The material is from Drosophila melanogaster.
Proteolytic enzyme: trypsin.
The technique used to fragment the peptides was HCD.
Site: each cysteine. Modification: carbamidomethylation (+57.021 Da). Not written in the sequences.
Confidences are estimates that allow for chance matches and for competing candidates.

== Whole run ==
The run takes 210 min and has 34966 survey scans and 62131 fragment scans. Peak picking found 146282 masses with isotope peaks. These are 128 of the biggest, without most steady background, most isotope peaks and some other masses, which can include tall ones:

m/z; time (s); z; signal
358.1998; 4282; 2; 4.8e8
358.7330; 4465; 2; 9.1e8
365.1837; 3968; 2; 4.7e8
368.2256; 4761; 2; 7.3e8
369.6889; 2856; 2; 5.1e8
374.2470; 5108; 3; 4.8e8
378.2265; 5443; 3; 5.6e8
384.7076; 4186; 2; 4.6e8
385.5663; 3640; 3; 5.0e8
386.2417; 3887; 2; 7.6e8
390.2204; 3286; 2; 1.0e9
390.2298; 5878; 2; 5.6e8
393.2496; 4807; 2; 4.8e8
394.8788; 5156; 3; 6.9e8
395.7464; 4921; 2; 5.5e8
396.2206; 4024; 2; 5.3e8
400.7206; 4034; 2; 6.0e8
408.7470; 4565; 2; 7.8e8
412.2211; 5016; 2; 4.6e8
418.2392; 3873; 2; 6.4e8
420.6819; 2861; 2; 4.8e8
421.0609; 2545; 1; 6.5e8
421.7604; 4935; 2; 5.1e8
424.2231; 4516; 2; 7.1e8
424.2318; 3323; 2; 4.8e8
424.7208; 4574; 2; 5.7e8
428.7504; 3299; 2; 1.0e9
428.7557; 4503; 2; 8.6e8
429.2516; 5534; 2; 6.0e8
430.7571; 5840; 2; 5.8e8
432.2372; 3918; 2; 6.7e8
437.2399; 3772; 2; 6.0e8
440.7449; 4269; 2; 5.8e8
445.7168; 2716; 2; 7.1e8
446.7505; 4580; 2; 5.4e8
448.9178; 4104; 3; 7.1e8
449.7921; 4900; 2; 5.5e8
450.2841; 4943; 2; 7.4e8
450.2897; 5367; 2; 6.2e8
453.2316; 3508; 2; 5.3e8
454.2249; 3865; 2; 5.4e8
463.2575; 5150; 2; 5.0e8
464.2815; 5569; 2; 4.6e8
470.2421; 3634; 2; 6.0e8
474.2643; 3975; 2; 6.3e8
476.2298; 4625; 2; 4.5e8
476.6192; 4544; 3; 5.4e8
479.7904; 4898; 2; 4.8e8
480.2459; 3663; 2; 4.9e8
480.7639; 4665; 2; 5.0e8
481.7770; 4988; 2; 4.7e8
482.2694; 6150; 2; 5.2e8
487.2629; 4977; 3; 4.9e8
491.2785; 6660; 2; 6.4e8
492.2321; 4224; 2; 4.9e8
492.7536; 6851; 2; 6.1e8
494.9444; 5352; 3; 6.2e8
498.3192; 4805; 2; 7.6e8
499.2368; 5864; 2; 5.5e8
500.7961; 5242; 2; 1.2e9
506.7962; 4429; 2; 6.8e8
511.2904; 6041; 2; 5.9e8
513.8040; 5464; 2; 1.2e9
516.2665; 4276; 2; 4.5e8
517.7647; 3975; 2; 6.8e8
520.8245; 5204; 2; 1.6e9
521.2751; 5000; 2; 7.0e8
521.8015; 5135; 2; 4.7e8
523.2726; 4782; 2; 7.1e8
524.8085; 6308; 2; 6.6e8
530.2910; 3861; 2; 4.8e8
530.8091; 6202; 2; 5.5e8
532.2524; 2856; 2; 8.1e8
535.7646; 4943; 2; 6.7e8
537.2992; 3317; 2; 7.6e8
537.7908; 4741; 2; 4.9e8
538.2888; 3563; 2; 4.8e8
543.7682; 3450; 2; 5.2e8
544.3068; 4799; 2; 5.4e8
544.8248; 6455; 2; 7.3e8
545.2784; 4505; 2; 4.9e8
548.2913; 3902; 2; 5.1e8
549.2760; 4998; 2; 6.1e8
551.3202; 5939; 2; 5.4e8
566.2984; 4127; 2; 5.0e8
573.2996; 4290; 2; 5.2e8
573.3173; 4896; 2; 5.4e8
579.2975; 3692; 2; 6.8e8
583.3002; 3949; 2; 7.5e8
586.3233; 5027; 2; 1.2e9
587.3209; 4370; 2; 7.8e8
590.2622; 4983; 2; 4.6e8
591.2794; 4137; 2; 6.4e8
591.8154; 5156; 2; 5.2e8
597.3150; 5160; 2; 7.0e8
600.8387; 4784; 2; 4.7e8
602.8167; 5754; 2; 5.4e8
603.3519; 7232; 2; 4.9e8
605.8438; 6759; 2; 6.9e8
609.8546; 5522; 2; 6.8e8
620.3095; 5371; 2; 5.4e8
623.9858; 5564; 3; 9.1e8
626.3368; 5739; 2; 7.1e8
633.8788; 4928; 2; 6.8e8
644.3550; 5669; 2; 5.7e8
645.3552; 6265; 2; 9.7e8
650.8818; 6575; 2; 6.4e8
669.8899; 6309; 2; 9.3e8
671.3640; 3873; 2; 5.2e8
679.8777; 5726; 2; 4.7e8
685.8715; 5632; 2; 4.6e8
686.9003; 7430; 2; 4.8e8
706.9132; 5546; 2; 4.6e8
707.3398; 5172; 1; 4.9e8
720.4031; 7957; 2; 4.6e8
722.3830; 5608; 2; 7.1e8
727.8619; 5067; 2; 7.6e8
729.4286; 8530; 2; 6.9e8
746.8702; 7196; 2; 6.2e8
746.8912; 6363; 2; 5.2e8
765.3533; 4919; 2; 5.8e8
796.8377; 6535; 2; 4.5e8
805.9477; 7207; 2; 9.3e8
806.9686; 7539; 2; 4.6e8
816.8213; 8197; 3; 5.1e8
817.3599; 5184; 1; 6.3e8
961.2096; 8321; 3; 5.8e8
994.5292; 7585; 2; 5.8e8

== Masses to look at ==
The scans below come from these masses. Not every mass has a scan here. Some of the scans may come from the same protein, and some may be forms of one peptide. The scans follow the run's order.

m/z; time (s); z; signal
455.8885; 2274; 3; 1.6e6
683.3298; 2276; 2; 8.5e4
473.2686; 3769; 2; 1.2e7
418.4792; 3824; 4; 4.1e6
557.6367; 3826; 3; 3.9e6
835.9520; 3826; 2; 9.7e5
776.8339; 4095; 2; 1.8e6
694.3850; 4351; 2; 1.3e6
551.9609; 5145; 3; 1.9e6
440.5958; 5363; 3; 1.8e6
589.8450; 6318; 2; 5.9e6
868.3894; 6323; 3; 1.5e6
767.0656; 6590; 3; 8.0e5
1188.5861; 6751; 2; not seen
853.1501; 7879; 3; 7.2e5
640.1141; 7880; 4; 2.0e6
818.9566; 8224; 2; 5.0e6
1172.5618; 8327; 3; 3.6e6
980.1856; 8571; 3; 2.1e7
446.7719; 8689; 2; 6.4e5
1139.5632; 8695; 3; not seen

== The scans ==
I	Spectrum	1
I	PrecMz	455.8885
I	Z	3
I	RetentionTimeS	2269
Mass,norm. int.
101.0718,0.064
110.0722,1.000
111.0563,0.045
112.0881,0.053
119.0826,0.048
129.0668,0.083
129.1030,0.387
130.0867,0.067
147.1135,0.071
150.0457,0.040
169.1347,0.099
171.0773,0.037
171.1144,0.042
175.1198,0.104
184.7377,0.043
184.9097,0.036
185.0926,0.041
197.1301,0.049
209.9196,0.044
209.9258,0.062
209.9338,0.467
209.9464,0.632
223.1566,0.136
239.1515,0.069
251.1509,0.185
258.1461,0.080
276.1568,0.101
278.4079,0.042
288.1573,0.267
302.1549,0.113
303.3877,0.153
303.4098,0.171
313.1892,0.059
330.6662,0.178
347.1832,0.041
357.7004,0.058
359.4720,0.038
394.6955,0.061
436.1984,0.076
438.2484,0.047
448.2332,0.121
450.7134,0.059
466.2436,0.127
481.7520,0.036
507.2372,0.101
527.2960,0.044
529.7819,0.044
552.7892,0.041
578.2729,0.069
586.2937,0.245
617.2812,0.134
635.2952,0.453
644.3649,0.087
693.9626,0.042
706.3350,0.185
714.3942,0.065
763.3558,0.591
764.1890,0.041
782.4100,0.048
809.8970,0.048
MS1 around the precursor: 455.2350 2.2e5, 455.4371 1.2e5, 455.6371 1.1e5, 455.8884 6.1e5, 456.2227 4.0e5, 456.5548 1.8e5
Proposed sequence: HLNTHGAGAATCR, near certain, 99%
From: ATP-citrate synthase (Q6AWP8)
Fragment annotation:
110.0722	Imm-H
763.3558	y8
635.2952	y6
706.3350	y7
251.1509	b2
330.6662	b6++
223.1566	a2
617.2812	y6-H2O
466.2436	b4
448.2332	b4-H2O
302.1549	b5++
175.1198	y1
507.2372	y4
129.0668	int GA
436.1984	y3
578.2729	y5
101.0718	int GA-CO
394.6955	b8++
450.7134	y9++
112.0881	Imm-R-NH3
438.2484	a4
347.1832	b3-H2O

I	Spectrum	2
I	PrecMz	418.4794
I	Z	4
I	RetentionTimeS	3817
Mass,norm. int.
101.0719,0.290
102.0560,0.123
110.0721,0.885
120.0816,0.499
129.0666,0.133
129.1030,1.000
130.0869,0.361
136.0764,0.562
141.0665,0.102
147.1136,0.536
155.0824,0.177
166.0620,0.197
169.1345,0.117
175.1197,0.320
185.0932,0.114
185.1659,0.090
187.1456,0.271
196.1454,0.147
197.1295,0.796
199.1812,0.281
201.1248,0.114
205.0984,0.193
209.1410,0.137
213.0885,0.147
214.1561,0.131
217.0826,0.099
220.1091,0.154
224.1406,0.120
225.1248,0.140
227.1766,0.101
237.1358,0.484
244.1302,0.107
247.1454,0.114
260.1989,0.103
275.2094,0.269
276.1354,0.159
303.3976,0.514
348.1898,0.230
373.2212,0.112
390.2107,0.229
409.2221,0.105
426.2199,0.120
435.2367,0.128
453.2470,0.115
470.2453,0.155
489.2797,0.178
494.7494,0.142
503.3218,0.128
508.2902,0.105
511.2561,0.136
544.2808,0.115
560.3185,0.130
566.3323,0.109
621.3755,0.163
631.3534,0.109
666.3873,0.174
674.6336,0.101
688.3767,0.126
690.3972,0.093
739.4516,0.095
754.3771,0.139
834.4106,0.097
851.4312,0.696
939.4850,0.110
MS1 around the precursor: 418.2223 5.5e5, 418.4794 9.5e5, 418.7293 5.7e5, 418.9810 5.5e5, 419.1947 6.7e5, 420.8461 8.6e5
Proposed sequence: QLQTIVHPDKYSNK, near certain, 99%
From: Heat shock protein cognate 20 (Hsc20, A8JNT7)
Fragment annotation:
129.1030	y1-H2O
110.0721	Imm-H
851.4312	y7
136.0764	Imm-Y
147.1136	y1
130.0869	y1-NH3
101.0719	a1
348.1898	y3
666.3873	b6-NH3
494.7494	y8++
225.1248	b2-NH3
754.3771	y6
511.2561	y4
214.1561	a2
426.2199	y7++
224.1406	b2-H2O
544.2808	y9++
453.2470	b4-H2O
566.3323	b5-H2O
244.1302	y2-NH3
834.4106	y7-NH3

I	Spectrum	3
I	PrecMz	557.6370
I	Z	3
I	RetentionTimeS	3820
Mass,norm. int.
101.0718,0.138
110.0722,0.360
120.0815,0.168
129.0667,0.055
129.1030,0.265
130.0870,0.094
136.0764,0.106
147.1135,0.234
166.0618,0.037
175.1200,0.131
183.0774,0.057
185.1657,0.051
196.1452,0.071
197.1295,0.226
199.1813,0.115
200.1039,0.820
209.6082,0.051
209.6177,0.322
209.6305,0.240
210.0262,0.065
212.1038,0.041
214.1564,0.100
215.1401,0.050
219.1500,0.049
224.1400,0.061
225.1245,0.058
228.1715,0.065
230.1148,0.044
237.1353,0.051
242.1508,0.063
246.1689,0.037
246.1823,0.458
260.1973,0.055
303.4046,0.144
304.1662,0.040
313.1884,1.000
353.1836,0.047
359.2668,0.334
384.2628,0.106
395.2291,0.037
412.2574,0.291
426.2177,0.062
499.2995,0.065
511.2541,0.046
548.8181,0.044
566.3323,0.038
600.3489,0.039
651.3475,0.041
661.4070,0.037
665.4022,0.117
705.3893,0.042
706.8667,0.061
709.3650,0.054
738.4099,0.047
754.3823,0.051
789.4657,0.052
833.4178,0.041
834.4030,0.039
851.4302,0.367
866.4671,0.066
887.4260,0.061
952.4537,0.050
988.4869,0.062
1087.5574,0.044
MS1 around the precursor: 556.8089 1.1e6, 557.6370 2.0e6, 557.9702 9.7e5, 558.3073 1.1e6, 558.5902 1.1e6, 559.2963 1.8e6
The same neutral mass as scan 2, in a different charge state and at about the same time. The peaks in common include that scan's y1, y4, y6, y7 and y7++.
Proposed sequence: QLQTIVHPDKYSNK, near certain, 99%
From: Heat shock protein cognate 20 (Hsc20, A8JNT7)
Fragment annotation:
851.4302	y7
110.0722	Imm-H
129.1030	y1-H2O
147.1135	y1
101.0718	a1
665.4022	b6-H2O
136.0764	Imm-Y
214.1564	a2
130.0870	y1-NH3
242.1508	b2
426.2177	y7++
988.4869	y8
224.1400	b2-H2O
706.8667	y12-NH3++
225.1245	b2-NH3
754.3823	y6
353.1836	b3-NH3
511.2541	y4
1087.5574	y9
651.3475	y11++
833.4178	y7-H2O
834.4030	y7-NH3
566.3323	b5-H2O

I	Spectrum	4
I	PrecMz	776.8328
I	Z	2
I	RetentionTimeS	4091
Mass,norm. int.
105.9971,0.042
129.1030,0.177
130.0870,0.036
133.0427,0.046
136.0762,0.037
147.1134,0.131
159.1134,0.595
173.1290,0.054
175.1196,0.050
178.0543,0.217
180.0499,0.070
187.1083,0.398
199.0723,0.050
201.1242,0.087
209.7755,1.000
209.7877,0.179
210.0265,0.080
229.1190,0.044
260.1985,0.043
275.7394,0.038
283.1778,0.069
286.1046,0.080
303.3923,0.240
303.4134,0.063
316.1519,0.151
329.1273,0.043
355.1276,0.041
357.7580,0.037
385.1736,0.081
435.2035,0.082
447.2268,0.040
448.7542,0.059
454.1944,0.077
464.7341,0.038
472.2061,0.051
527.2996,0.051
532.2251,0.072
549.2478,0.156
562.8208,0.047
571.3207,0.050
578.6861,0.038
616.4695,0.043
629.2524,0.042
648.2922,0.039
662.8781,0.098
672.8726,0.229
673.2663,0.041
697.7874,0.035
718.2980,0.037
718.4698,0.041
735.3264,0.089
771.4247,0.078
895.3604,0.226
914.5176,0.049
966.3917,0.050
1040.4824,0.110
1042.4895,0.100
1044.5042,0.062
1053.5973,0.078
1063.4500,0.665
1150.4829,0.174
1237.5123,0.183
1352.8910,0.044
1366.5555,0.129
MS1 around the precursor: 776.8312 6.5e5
Proposed sequence: SVESSPACWNCQK, near certain, 99%
From: Heat shock protein cognate 20 (Hsc20, A8JNT7)
Fragment annotation:
1063.4500	y8
159.1134	a2
187.1083	b2
895.3604	y6
1237.5123	y10
129.1030	y1-H2O
1150.4829	y9
549.2478	y4
316.1519	b3
147.1134	y1
1366.5555	y11
735.3264	y5
201.1242	int VE-CO
435.2035	y3
385.1736	b4-H2O
532.2251	y8++
472.2061	b5-H2O
966.3917	y7
133.0427	Imm-C(cam)
229.1190	int VE
329.1273	int PAC
629.2524	int PACWN
718.2980	y5-NH3
130.0870	y1-NH3

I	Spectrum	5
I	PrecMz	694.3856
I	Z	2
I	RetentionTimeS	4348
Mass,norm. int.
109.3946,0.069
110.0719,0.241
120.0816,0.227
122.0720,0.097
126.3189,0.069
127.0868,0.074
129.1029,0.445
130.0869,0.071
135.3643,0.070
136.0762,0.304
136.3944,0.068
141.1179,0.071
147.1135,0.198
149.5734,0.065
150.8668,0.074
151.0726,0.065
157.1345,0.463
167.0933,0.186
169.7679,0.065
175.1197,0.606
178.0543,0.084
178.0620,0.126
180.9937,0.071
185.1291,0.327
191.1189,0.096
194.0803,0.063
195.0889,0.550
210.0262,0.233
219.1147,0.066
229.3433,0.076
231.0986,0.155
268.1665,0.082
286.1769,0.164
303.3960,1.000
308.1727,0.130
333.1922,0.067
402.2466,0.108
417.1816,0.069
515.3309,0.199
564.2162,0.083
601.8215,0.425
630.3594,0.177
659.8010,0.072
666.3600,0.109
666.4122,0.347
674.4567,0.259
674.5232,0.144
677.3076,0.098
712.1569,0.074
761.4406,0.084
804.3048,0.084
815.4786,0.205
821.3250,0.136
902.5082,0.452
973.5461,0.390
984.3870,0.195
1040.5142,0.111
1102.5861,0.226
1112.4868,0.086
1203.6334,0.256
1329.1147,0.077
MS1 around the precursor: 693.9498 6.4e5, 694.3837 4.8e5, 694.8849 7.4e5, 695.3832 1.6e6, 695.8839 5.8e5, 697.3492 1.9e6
Proposed sequence: AITEASGKDILNR, near certain, 99%
From: ATP-citrate synthase (Q6AWP8)
Fragment annotation:
175.1197	y1
157.1345	a2
902.5082	y8
973.5461	y9
185.1291	b2
1203.6334	y11
1102.5861	y10
815.4786	y7
515.3309	y4
630.3594	y5
286.1769	b3
402.2466	y3
268.1665	b3-H2O

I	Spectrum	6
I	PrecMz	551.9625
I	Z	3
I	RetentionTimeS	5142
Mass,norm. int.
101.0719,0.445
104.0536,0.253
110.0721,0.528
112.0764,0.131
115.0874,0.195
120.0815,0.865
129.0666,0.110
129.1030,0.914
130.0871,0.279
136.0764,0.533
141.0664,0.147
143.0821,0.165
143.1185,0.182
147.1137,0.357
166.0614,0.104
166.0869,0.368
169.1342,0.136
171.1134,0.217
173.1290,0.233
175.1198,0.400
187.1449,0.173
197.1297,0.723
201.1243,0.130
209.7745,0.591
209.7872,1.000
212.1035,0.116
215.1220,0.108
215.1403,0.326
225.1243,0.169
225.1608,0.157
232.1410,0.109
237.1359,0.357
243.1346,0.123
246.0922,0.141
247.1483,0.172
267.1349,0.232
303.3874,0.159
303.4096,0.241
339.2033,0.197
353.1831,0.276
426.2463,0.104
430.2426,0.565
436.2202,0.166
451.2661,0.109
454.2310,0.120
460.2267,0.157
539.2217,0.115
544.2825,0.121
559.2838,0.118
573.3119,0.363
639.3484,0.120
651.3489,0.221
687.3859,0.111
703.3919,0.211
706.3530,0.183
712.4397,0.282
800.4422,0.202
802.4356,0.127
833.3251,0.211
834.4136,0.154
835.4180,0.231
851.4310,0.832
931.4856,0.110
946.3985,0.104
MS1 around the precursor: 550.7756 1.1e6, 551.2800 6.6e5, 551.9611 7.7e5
Against scan 2, this peptide measures about 17.02 Da lighter. Recurring here: that scan's y1, y7 and y9++.
Proposed sequence: [Gln->pyro-Glu]-QLQTIVHPDKYSNK, near certain, 99%
From: Heat shock protein cognate 20 (Hsc20, A8JNT7)
Fragment annotation:
129.1030	y1-H2O
851.4310	y7
197.1297	a2
136.0764	Imm-Y
110.0721	Imm-H
101.0719	Imm-Q
166.0869	y3-NH3++
147.1137	y1
130.0871	y1-NH3
353.1831	b3
651.3489	y11++
225.1243	b2
436.2202	b4-H2O
544.2825	y9++
639.3484	y5
454.2310	b4
451.2661	int TIVH

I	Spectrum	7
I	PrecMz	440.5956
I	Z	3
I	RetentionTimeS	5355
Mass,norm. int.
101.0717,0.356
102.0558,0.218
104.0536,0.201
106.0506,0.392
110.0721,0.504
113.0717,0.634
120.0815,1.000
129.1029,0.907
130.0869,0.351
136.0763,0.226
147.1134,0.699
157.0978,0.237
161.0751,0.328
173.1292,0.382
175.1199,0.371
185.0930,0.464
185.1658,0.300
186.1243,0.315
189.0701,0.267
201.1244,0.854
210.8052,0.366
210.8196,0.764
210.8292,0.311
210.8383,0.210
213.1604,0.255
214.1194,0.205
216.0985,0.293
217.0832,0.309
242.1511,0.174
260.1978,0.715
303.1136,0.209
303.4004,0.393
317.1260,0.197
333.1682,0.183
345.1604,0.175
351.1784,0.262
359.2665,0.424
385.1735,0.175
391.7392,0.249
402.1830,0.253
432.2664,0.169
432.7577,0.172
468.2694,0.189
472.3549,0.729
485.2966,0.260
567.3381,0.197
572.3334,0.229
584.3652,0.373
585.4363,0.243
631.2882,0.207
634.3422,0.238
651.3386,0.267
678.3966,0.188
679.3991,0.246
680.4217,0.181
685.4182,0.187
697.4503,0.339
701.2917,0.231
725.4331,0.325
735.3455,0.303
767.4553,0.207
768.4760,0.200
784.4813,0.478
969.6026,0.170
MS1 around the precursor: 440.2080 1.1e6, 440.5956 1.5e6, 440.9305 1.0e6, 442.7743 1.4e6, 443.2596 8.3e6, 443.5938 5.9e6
Proposed sequence: NVHPTGEILVLK, near certain, 99%
From: LD44814p (CG11980, Q8MQQ5)
Fragment annotation:
129.1029	y1-H2O
472.3549	y4
260.1978	y2
147.1134	y1
110.0721	Imm-H
359.2665	y3
130.0869	y1-NH3
697.4503	y6-NH3
186.1243	a2
735.3455	b7
351.1784	b3
585.4363	y5
102.0558	Imm-E
214.1194	b2
333.1682	b3-H2O
385.1735	int PTGE
969.6026	y9

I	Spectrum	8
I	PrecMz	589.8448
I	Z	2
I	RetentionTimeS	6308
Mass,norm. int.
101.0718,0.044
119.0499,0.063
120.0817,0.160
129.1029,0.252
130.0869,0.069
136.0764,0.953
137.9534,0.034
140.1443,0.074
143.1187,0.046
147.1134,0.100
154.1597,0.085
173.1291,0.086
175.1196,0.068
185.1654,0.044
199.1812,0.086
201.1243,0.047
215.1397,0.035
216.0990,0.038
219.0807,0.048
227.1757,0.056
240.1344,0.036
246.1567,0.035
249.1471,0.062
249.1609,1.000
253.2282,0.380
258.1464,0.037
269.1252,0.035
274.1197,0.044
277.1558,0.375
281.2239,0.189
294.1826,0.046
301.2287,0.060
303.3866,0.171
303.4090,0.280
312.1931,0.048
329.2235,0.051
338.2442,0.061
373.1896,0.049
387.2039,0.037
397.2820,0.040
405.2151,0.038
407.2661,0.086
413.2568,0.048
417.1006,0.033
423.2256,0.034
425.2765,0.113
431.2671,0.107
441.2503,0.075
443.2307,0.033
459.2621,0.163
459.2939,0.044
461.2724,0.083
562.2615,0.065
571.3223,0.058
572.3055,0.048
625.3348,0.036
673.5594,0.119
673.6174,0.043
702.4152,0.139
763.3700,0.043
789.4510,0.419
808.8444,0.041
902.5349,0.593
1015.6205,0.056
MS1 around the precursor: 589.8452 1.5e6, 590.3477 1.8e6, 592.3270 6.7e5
Proposed sequence: YLLSIQNSIK, near certain, 99%
From: Heat shock protein cognate 20 (Hsc20, A8JNT7)
Fragment annotation:
249.1609	a2
136.0764	Imm-Y
902.5349	y8
789.4510	y7
277.1558	b2
129.1029	y1-H2O
459.2621	b4-H2O
702.4152	y6
147.1134	y1
173.1291	int LS-CO
199.1812	int LL-CO
461.2724	y4
130.0869	y1-NH3
571.3223	y5-H2O
1015.6205	y9
227.1757	int LL
329.2235	y3-H2O
572.3055	y5-NH3
201.1243	int LS
101.0718	Imm-Q

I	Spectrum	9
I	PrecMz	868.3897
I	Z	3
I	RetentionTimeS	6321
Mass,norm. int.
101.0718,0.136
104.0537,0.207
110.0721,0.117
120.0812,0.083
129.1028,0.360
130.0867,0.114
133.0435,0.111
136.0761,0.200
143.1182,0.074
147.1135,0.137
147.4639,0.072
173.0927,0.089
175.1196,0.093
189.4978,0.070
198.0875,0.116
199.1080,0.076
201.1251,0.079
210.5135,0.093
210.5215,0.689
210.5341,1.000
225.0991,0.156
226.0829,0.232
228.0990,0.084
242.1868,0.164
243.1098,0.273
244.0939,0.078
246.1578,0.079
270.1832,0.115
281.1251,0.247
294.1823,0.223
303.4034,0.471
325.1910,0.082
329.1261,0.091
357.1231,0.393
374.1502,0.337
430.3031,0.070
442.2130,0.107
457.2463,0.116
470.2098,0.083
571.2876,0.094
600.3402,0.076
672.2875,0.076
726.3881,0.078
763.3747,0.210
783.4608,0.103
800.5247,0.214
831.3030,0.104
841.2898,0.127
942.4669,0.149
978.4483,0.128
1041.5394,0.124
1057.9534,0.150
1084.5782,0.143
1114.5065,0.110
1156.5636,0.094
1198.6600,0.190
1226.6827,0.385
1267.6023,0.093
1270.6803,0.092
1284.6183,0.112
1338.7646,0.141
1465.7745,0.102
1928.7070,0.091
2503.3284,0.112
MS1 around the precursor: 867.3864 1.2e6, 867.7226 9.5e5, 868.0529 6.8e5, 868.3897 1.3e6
Proposed sequence: QNMICSDCGHLQDVNSGINYFK as its M+3 isotope, very likely, 85%
From: Heat shock protein cognate 20 (Hsc20, A8JNT7)
Fragment annotation:
357.1231	b3-NH3
129.1028	y1-H2O
374.1502	b3
243.1098	b2
226.0829	b2-NH3
294.1823	y2
104.0537	Imm-M
136.0761	Imm-Y
225.0991	b2-H2O
942.4669	y8
147.1135	y1
101.0718	a1
1041.5394	y9
110.0721	Imm-H
457.2463	y3
130.0867	y1-NH3
1284.6183	y11
133.0435	Imm-C(cam)
1156.5636	y10
571.2876	y4
1267.6023	y11-NH3
120.0812	Imm-F
470.2098	b4-NH3

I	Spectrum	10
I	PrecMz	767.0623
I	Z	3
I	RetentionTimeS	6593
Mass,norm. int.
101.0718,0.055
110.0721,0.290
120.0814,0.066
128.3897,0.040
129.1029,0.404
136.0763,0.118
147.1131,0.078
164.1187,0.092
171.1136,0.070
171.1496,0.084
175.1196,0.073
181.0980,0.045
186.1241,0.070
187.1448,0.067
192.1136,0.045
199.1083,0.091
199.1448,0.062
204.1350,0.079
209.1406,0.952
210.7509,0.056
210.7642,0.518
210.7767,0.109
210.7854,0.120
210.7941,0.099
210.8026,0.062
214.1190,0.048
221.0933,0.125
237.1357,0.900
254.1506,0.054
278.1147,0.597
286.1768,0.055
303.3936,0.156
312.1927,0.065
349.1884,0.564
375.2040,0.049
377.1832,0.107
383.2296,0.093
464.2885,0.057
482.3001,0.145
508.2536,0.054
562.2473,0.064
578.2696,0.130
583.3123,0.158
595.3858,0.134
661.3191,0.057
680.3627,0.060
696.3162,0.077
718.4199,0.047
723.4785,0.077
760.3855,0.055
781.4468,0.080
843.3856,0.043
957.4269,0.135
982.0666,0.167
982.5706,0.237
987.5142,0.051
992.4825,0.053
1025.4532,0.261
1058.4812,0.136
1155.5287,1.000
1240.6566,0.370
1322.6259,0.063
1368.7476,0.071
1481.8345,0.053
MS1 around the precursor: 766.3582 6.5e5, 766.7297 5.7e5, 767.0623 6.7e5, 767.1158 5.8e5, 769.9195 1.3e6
Proposed sequence: VVPKEEVPPPTVPMDYSWAR as its M+2 isotope, toss-up, 45%
From: ATP-citrate synthase (Q6AWP8), if the peptide is right
Fragment annotation:
1025.4532	y8
136.0763	Imm-Y
171.1496	a2
781.4468	b7
204.1350	b4-NH3++
175.1196	y1
1322.6259	y11
199.1448	b2
760.3855	precursor-H2O+++
992.4825	y17-H2O++

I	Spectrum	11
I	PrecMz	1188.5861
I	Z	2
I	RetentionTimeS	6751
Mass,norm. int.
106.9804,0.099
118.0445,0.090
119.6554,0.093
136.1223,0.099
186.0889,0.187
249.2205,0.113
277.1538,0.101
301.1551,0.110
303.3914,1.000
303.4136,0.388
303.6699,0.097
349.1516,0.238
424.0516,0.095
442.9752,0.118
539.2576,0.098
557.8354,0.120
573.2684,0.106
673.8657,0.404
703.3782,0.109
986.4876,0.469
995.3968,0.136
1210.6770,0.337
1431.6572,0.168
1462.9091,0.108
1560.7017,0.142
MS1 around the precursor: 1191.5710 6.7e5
Proposed sequence: GQYLLQLEGEQMPQDNSALNK, very likely, 90%
From: Heat shock protein cognate 20 (Hsc20, A8JNT7)
Fragment annotation:
986.4876	y9
349.1516	b3
186.0889	b2
1431.6572	y13
1560.7017	y14
703.3782	b6

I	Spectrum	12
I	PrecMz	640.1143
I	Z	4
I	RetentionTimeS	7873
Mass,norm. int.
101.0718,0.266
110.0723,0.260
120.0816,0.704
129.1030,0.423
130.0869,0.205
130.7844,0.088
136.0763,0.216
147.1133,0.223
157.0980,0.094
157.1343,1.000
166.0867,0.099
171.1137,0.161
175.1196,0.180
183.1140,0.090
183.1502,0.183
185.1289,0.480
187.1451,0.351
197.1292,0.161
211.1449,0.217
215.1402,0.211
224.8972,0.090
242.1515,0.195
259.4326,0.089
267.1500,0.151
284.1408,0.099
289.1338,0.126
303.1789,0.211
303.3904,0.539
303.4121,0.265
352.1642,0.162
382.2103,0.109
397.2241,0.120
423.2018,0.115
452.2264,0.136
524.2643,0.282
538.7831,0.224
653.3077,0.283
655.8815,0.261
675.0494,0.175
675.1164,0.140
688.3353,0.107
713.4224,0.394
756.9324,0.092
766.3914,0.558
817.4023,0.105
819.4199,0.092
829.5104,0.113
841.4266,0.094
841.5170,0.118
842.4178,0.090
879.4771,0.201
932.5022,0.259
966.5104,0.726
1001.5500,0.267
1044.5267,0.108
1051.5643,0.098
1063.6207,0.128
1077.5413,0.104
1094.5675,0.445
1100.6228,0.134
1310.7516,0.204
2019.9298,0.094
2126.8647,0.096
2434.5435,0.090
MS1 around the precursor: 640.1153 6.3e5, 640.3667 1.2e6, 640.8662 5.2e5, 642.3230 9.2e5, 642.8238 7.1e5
Proposed sequence: LAVDHPWLLTTPLVCKPDQLIK, near certain, 99%
From: ATP-citrate synthase (Q6AWP8)
Fragment annotation:
157.1343	a2
185.1289	b2
129.1030	y1-H2O
713.4224	y6
187.1451	y3++
1001.5500	y8
101.0718	Imm-Q
655.8815	y11++
110.0723	Imm-H
932.5022	b8
147.1133	y1
130.0869	y1-NH3
1310.7516	y11
352.1642	int VDH
1100.6228	y9
397.2241	int PWL
841.5170	y7
423.2018	int AVDH
819.4199	b7
756.9324	y13++

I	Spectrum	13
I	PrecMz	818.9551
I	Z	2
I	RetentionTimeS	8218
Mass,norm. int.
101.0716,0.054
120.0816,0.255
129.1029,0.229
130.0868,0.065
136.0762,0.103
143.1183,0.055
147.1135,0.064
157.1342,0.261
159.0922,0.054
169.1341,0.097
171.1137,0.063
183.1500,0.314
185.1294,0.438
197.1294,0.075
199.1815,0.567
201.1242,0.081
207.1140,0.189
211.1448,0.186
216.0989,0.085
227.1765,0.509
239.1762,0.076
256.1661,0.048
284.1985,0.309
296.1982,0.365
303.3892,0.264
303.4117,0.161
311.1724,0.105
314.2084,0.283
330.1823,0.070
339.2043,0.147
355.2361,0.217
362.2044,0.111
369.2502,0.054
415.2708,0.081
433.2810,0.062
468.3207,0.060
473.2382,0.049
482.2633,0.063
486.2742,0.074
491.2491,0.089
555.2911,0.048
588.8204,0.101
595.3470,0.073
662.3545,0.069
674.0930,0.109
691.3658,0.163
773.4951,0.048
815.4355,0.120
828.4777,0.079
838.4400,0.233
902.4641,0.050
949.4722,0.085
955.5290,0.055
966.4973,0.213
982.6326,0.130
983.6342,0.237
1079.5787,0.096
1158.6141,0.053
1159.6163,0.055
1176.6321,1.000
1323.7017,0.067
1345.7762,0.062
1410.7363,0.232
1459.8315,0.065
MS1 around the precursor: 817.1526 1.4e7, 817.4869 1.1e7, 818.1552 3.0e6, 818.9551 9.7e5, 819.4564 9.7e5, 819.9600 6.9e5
Proposed sequence: LLSFPIQFSLESQK, near certain, 99%
From: Heat shock protein cognate 20 (Hsc20, A8JNT7)
Fragment annotation:
1176.6321	y10
199.1815	a2
227.1765	b2
296.1982	b3-H2O
183.1500	int PI-CO
314.2084	b3
120.0816	Imm-F
838.4400	y7
1410.7363	y12
129.1029	y1-H2O
966.4973	y8
211.1448	int PI
691.3658	y6
339.2043	int PIQ
362.2044	y3
588.8204	y10++
1079.5787	y9
491.2491	y4
216.0989	int SQ
949.4722	y8-NH3
201.1242	int LS
486.2742	int FPIQ
662.3545	y11++
1323.7017	y11
130.0868	y1-NH3
147.1135	y1
1159.6163	y10-NH3
101.0716	Imm-Q
1158.6141	y10-H2O
473.2382	y4-H2O

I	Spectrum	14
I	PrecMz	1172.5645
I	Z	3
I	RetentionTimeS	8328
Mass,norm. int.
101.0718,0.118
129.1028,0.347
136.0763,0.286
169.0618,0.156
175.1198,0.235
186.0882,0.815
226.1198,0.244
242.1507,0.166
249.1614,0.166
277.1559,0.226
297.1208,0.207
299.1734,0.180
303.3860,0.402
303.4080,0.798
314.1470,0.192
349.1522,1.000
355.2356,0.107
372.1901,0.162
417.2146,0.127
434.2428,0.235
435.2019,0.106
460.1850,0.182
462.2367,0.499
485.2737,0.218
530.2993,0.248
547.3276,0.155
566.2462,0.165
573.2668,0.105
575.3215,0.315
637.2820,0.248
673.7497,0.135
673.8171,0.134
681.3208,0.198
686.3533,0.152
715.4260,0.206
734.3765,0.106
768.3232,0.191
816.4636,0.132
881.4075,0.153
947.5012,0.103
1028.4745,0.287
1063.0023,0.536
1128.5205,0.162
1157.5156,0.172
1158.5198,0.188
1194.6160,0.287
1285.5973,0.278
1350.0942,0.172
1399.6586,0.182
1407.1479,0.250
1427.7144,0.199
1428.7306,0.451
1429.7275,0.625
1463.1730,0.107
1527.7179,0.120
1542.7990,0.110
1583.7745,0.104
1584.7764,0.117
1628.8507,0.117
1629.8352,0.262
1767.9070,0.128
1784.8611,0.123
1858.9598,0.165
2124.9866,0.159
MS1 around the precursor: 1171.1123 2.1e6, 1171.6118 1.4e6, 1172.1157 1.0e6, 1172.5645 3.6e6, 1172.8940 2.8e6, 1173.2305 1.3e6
Proposed sequence: GQYLLQLEGEQMPQDNSALNKEFLMAMMER as its M+1 isotope, very likely, 90% or GQYLLQLEGEQ[Deamidated]MPQDNSALNKEFLMAMMER, long shot, 5%
Deamidation and a 13C precursor both add about 1 Da.
From: Heat shock protein cognate 20 (Hsc20, A8JNT7)
Fragment annotation (best match):
349.1522	b3
186.0882	b2
1063.0023	y18++
462.2367	b4
575.3215	b5
1028.4745	y8
136.0763	Imm-Y
637.2820	y5
226.1198	int PQ
434.2428	a4
175.1198	y1
277.1559	int YL
485.2737	int LNKE
768.3232	y6
1158.5198	y9 13C
1399.6586	y11
299.1734	int ALN
1350.0942	y23++
1157.5156	y9
249.1614	int YL-CO
242.1507	int LQ
566.2462	y4
372.1901	int NKE
1128.5205	y19++
2124.9866	y18
169.0618	b2-NH3
547.3276	a5
881.4075	y7
686.3533	b6-NH3
816.4636	b7
1784.8611	y15
101.0718	Imm-Q
1584.7764	y13 13C
355.2356	int LLQ
435.2019	y3
1583.7745	y13

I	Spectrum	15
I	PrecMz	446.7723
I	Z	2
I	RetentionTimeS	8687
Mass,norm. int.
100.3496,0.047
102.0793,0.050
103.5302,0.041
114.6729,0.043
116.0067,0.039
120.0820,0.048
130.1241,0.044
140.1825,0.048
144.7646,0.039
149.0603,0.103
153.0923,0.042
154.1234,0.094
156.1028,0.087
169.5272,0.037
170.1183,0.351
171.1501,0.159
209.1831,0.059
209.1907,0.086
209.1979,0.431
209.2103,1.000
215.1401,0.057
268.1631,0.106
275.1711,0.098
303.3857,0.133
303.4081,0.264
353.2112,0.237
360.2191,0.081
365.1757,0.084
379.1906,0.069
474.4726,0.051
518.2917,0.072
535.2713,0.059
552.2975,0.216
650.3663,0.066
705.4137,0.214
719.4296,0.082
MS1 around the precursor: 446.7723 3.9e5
Proposed sequence: unassigned

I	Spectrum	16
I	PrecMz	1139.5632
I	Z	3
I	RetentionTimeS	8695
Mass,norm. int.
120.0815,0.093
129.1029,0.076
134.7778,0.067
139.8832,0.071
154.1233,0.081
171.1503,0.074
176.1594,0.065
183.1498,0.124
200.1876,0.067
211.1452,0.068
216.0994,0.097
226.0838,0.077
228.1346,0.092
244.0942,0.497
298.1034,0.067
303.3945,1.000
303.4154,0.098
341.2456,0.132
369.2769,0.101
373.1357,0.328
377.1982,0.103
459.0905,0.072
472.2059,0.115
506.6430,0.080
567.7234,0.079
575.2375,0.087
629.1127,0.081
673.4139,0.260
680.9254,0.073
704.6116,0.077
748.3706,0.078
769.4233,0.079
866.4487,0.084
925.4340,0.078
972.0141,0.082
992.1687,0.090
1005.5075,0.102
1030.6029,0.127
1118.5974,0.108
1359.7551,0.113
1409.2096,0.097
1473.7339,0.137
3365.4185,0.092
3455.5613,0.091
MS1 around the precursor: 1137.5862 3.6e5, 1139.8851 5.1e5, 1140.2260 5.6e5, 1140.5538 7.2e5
Proposed sequence: NEEVEDAEDTQTLENLNIQLIKELEEMAR, very likely, 90%
From: Heat shock protein cognate 20 (Hsc20, A8JNT7)
Fragment annotation:
244.0942	b2
373.1357	b3
472.2059	b4
1118.5974	y9
377.1982	y3
1005.5075	y8
216.0994	a2
972.0141	y16++
748.3706	y6
226.0838	b2-H2O

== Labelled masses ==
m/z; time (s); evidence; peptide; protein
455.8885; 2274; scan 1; HLNTHGAGAATCR; ATP-citrate synthase (Q6AWP8)
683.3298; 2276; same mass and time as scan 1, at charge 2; HLNTHGAGAATCR; ATP-citrate synthase (Q6AWP8)
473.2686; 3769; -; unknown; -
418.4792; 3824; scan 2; QLQTIVHPDKYSNK; Hsc20
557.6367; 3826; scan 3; QLQTIVHPDKYSNK; Hsc20
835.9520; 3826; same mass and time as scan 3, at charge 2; QLQTIVHPDKYSNK; Hsc20
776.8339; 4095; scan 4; SVESSPACWNCQK; Hsc20
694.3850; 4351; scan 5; AITEASGKDILNR; ATP-citrate synthase (Q6AWP8)
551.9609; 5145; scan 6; [Gln->pyro-Glu]-QLQTIVHPDKYSNK; Hsc20
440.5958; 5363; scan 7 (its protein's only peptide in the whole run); NVHPTGEILVLK; LD44814p (Q8MQQ5) (rests on one peptide)
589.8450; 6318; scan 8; YLLSIQNSIK; Hsc20
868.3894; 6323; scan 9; QNMICSDCGHLQDVNSGINYFK as its M+3 isotope; Hsc20
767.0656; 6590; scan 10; VVPKEEVPPPTVPMDYSWAR as its M+2 isotope (only a guess); ATP-citrate synthase (Q6AWP8), if the peptide is right
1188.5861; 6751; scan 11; GQYLLQLEGEQMPQDNSALNK; Hsc20
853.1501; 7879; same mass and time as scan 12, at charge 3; LAVDHPWLLTTPLVCKPDQLIK; ATP-citrate synthase (Q6AWP8)
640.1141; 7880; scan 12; LAVDHPWLLTTPLVCKPDQLIK; ATP-citrate synthase (Q6AWP8)
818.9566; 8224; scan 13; LLSFPIQFSLESQK; Hsc20
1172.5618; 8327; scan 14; GQYLLQLEGEQMPQDNSALNKEFLMAMMER as its M+1 isotope; Hsc20
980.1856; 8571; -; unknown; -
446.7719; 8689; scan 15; unknown; -
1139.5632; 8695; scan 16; NEEVEDAEDTQTLENLNIQLIKELEEMAR; Hsc20

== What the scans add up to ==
- Scans 1, 5 and 12: 3 peptides of ATP-citrate synthase (Q6AWP8). These scans cover residues 5-30 and 43-64 of its 1112 residues. Scan 10 may belong here too.
- Scans 2, 3, 4, 6, 8, 9, 11, 13, 14 and 16: 8 peptides of Heat shock protein cognate 20 (Hsc20, A8JNT7). These scans cover residues 39-51, 57-92, 99-112, 141-199 and 222-231 of its 240 residues.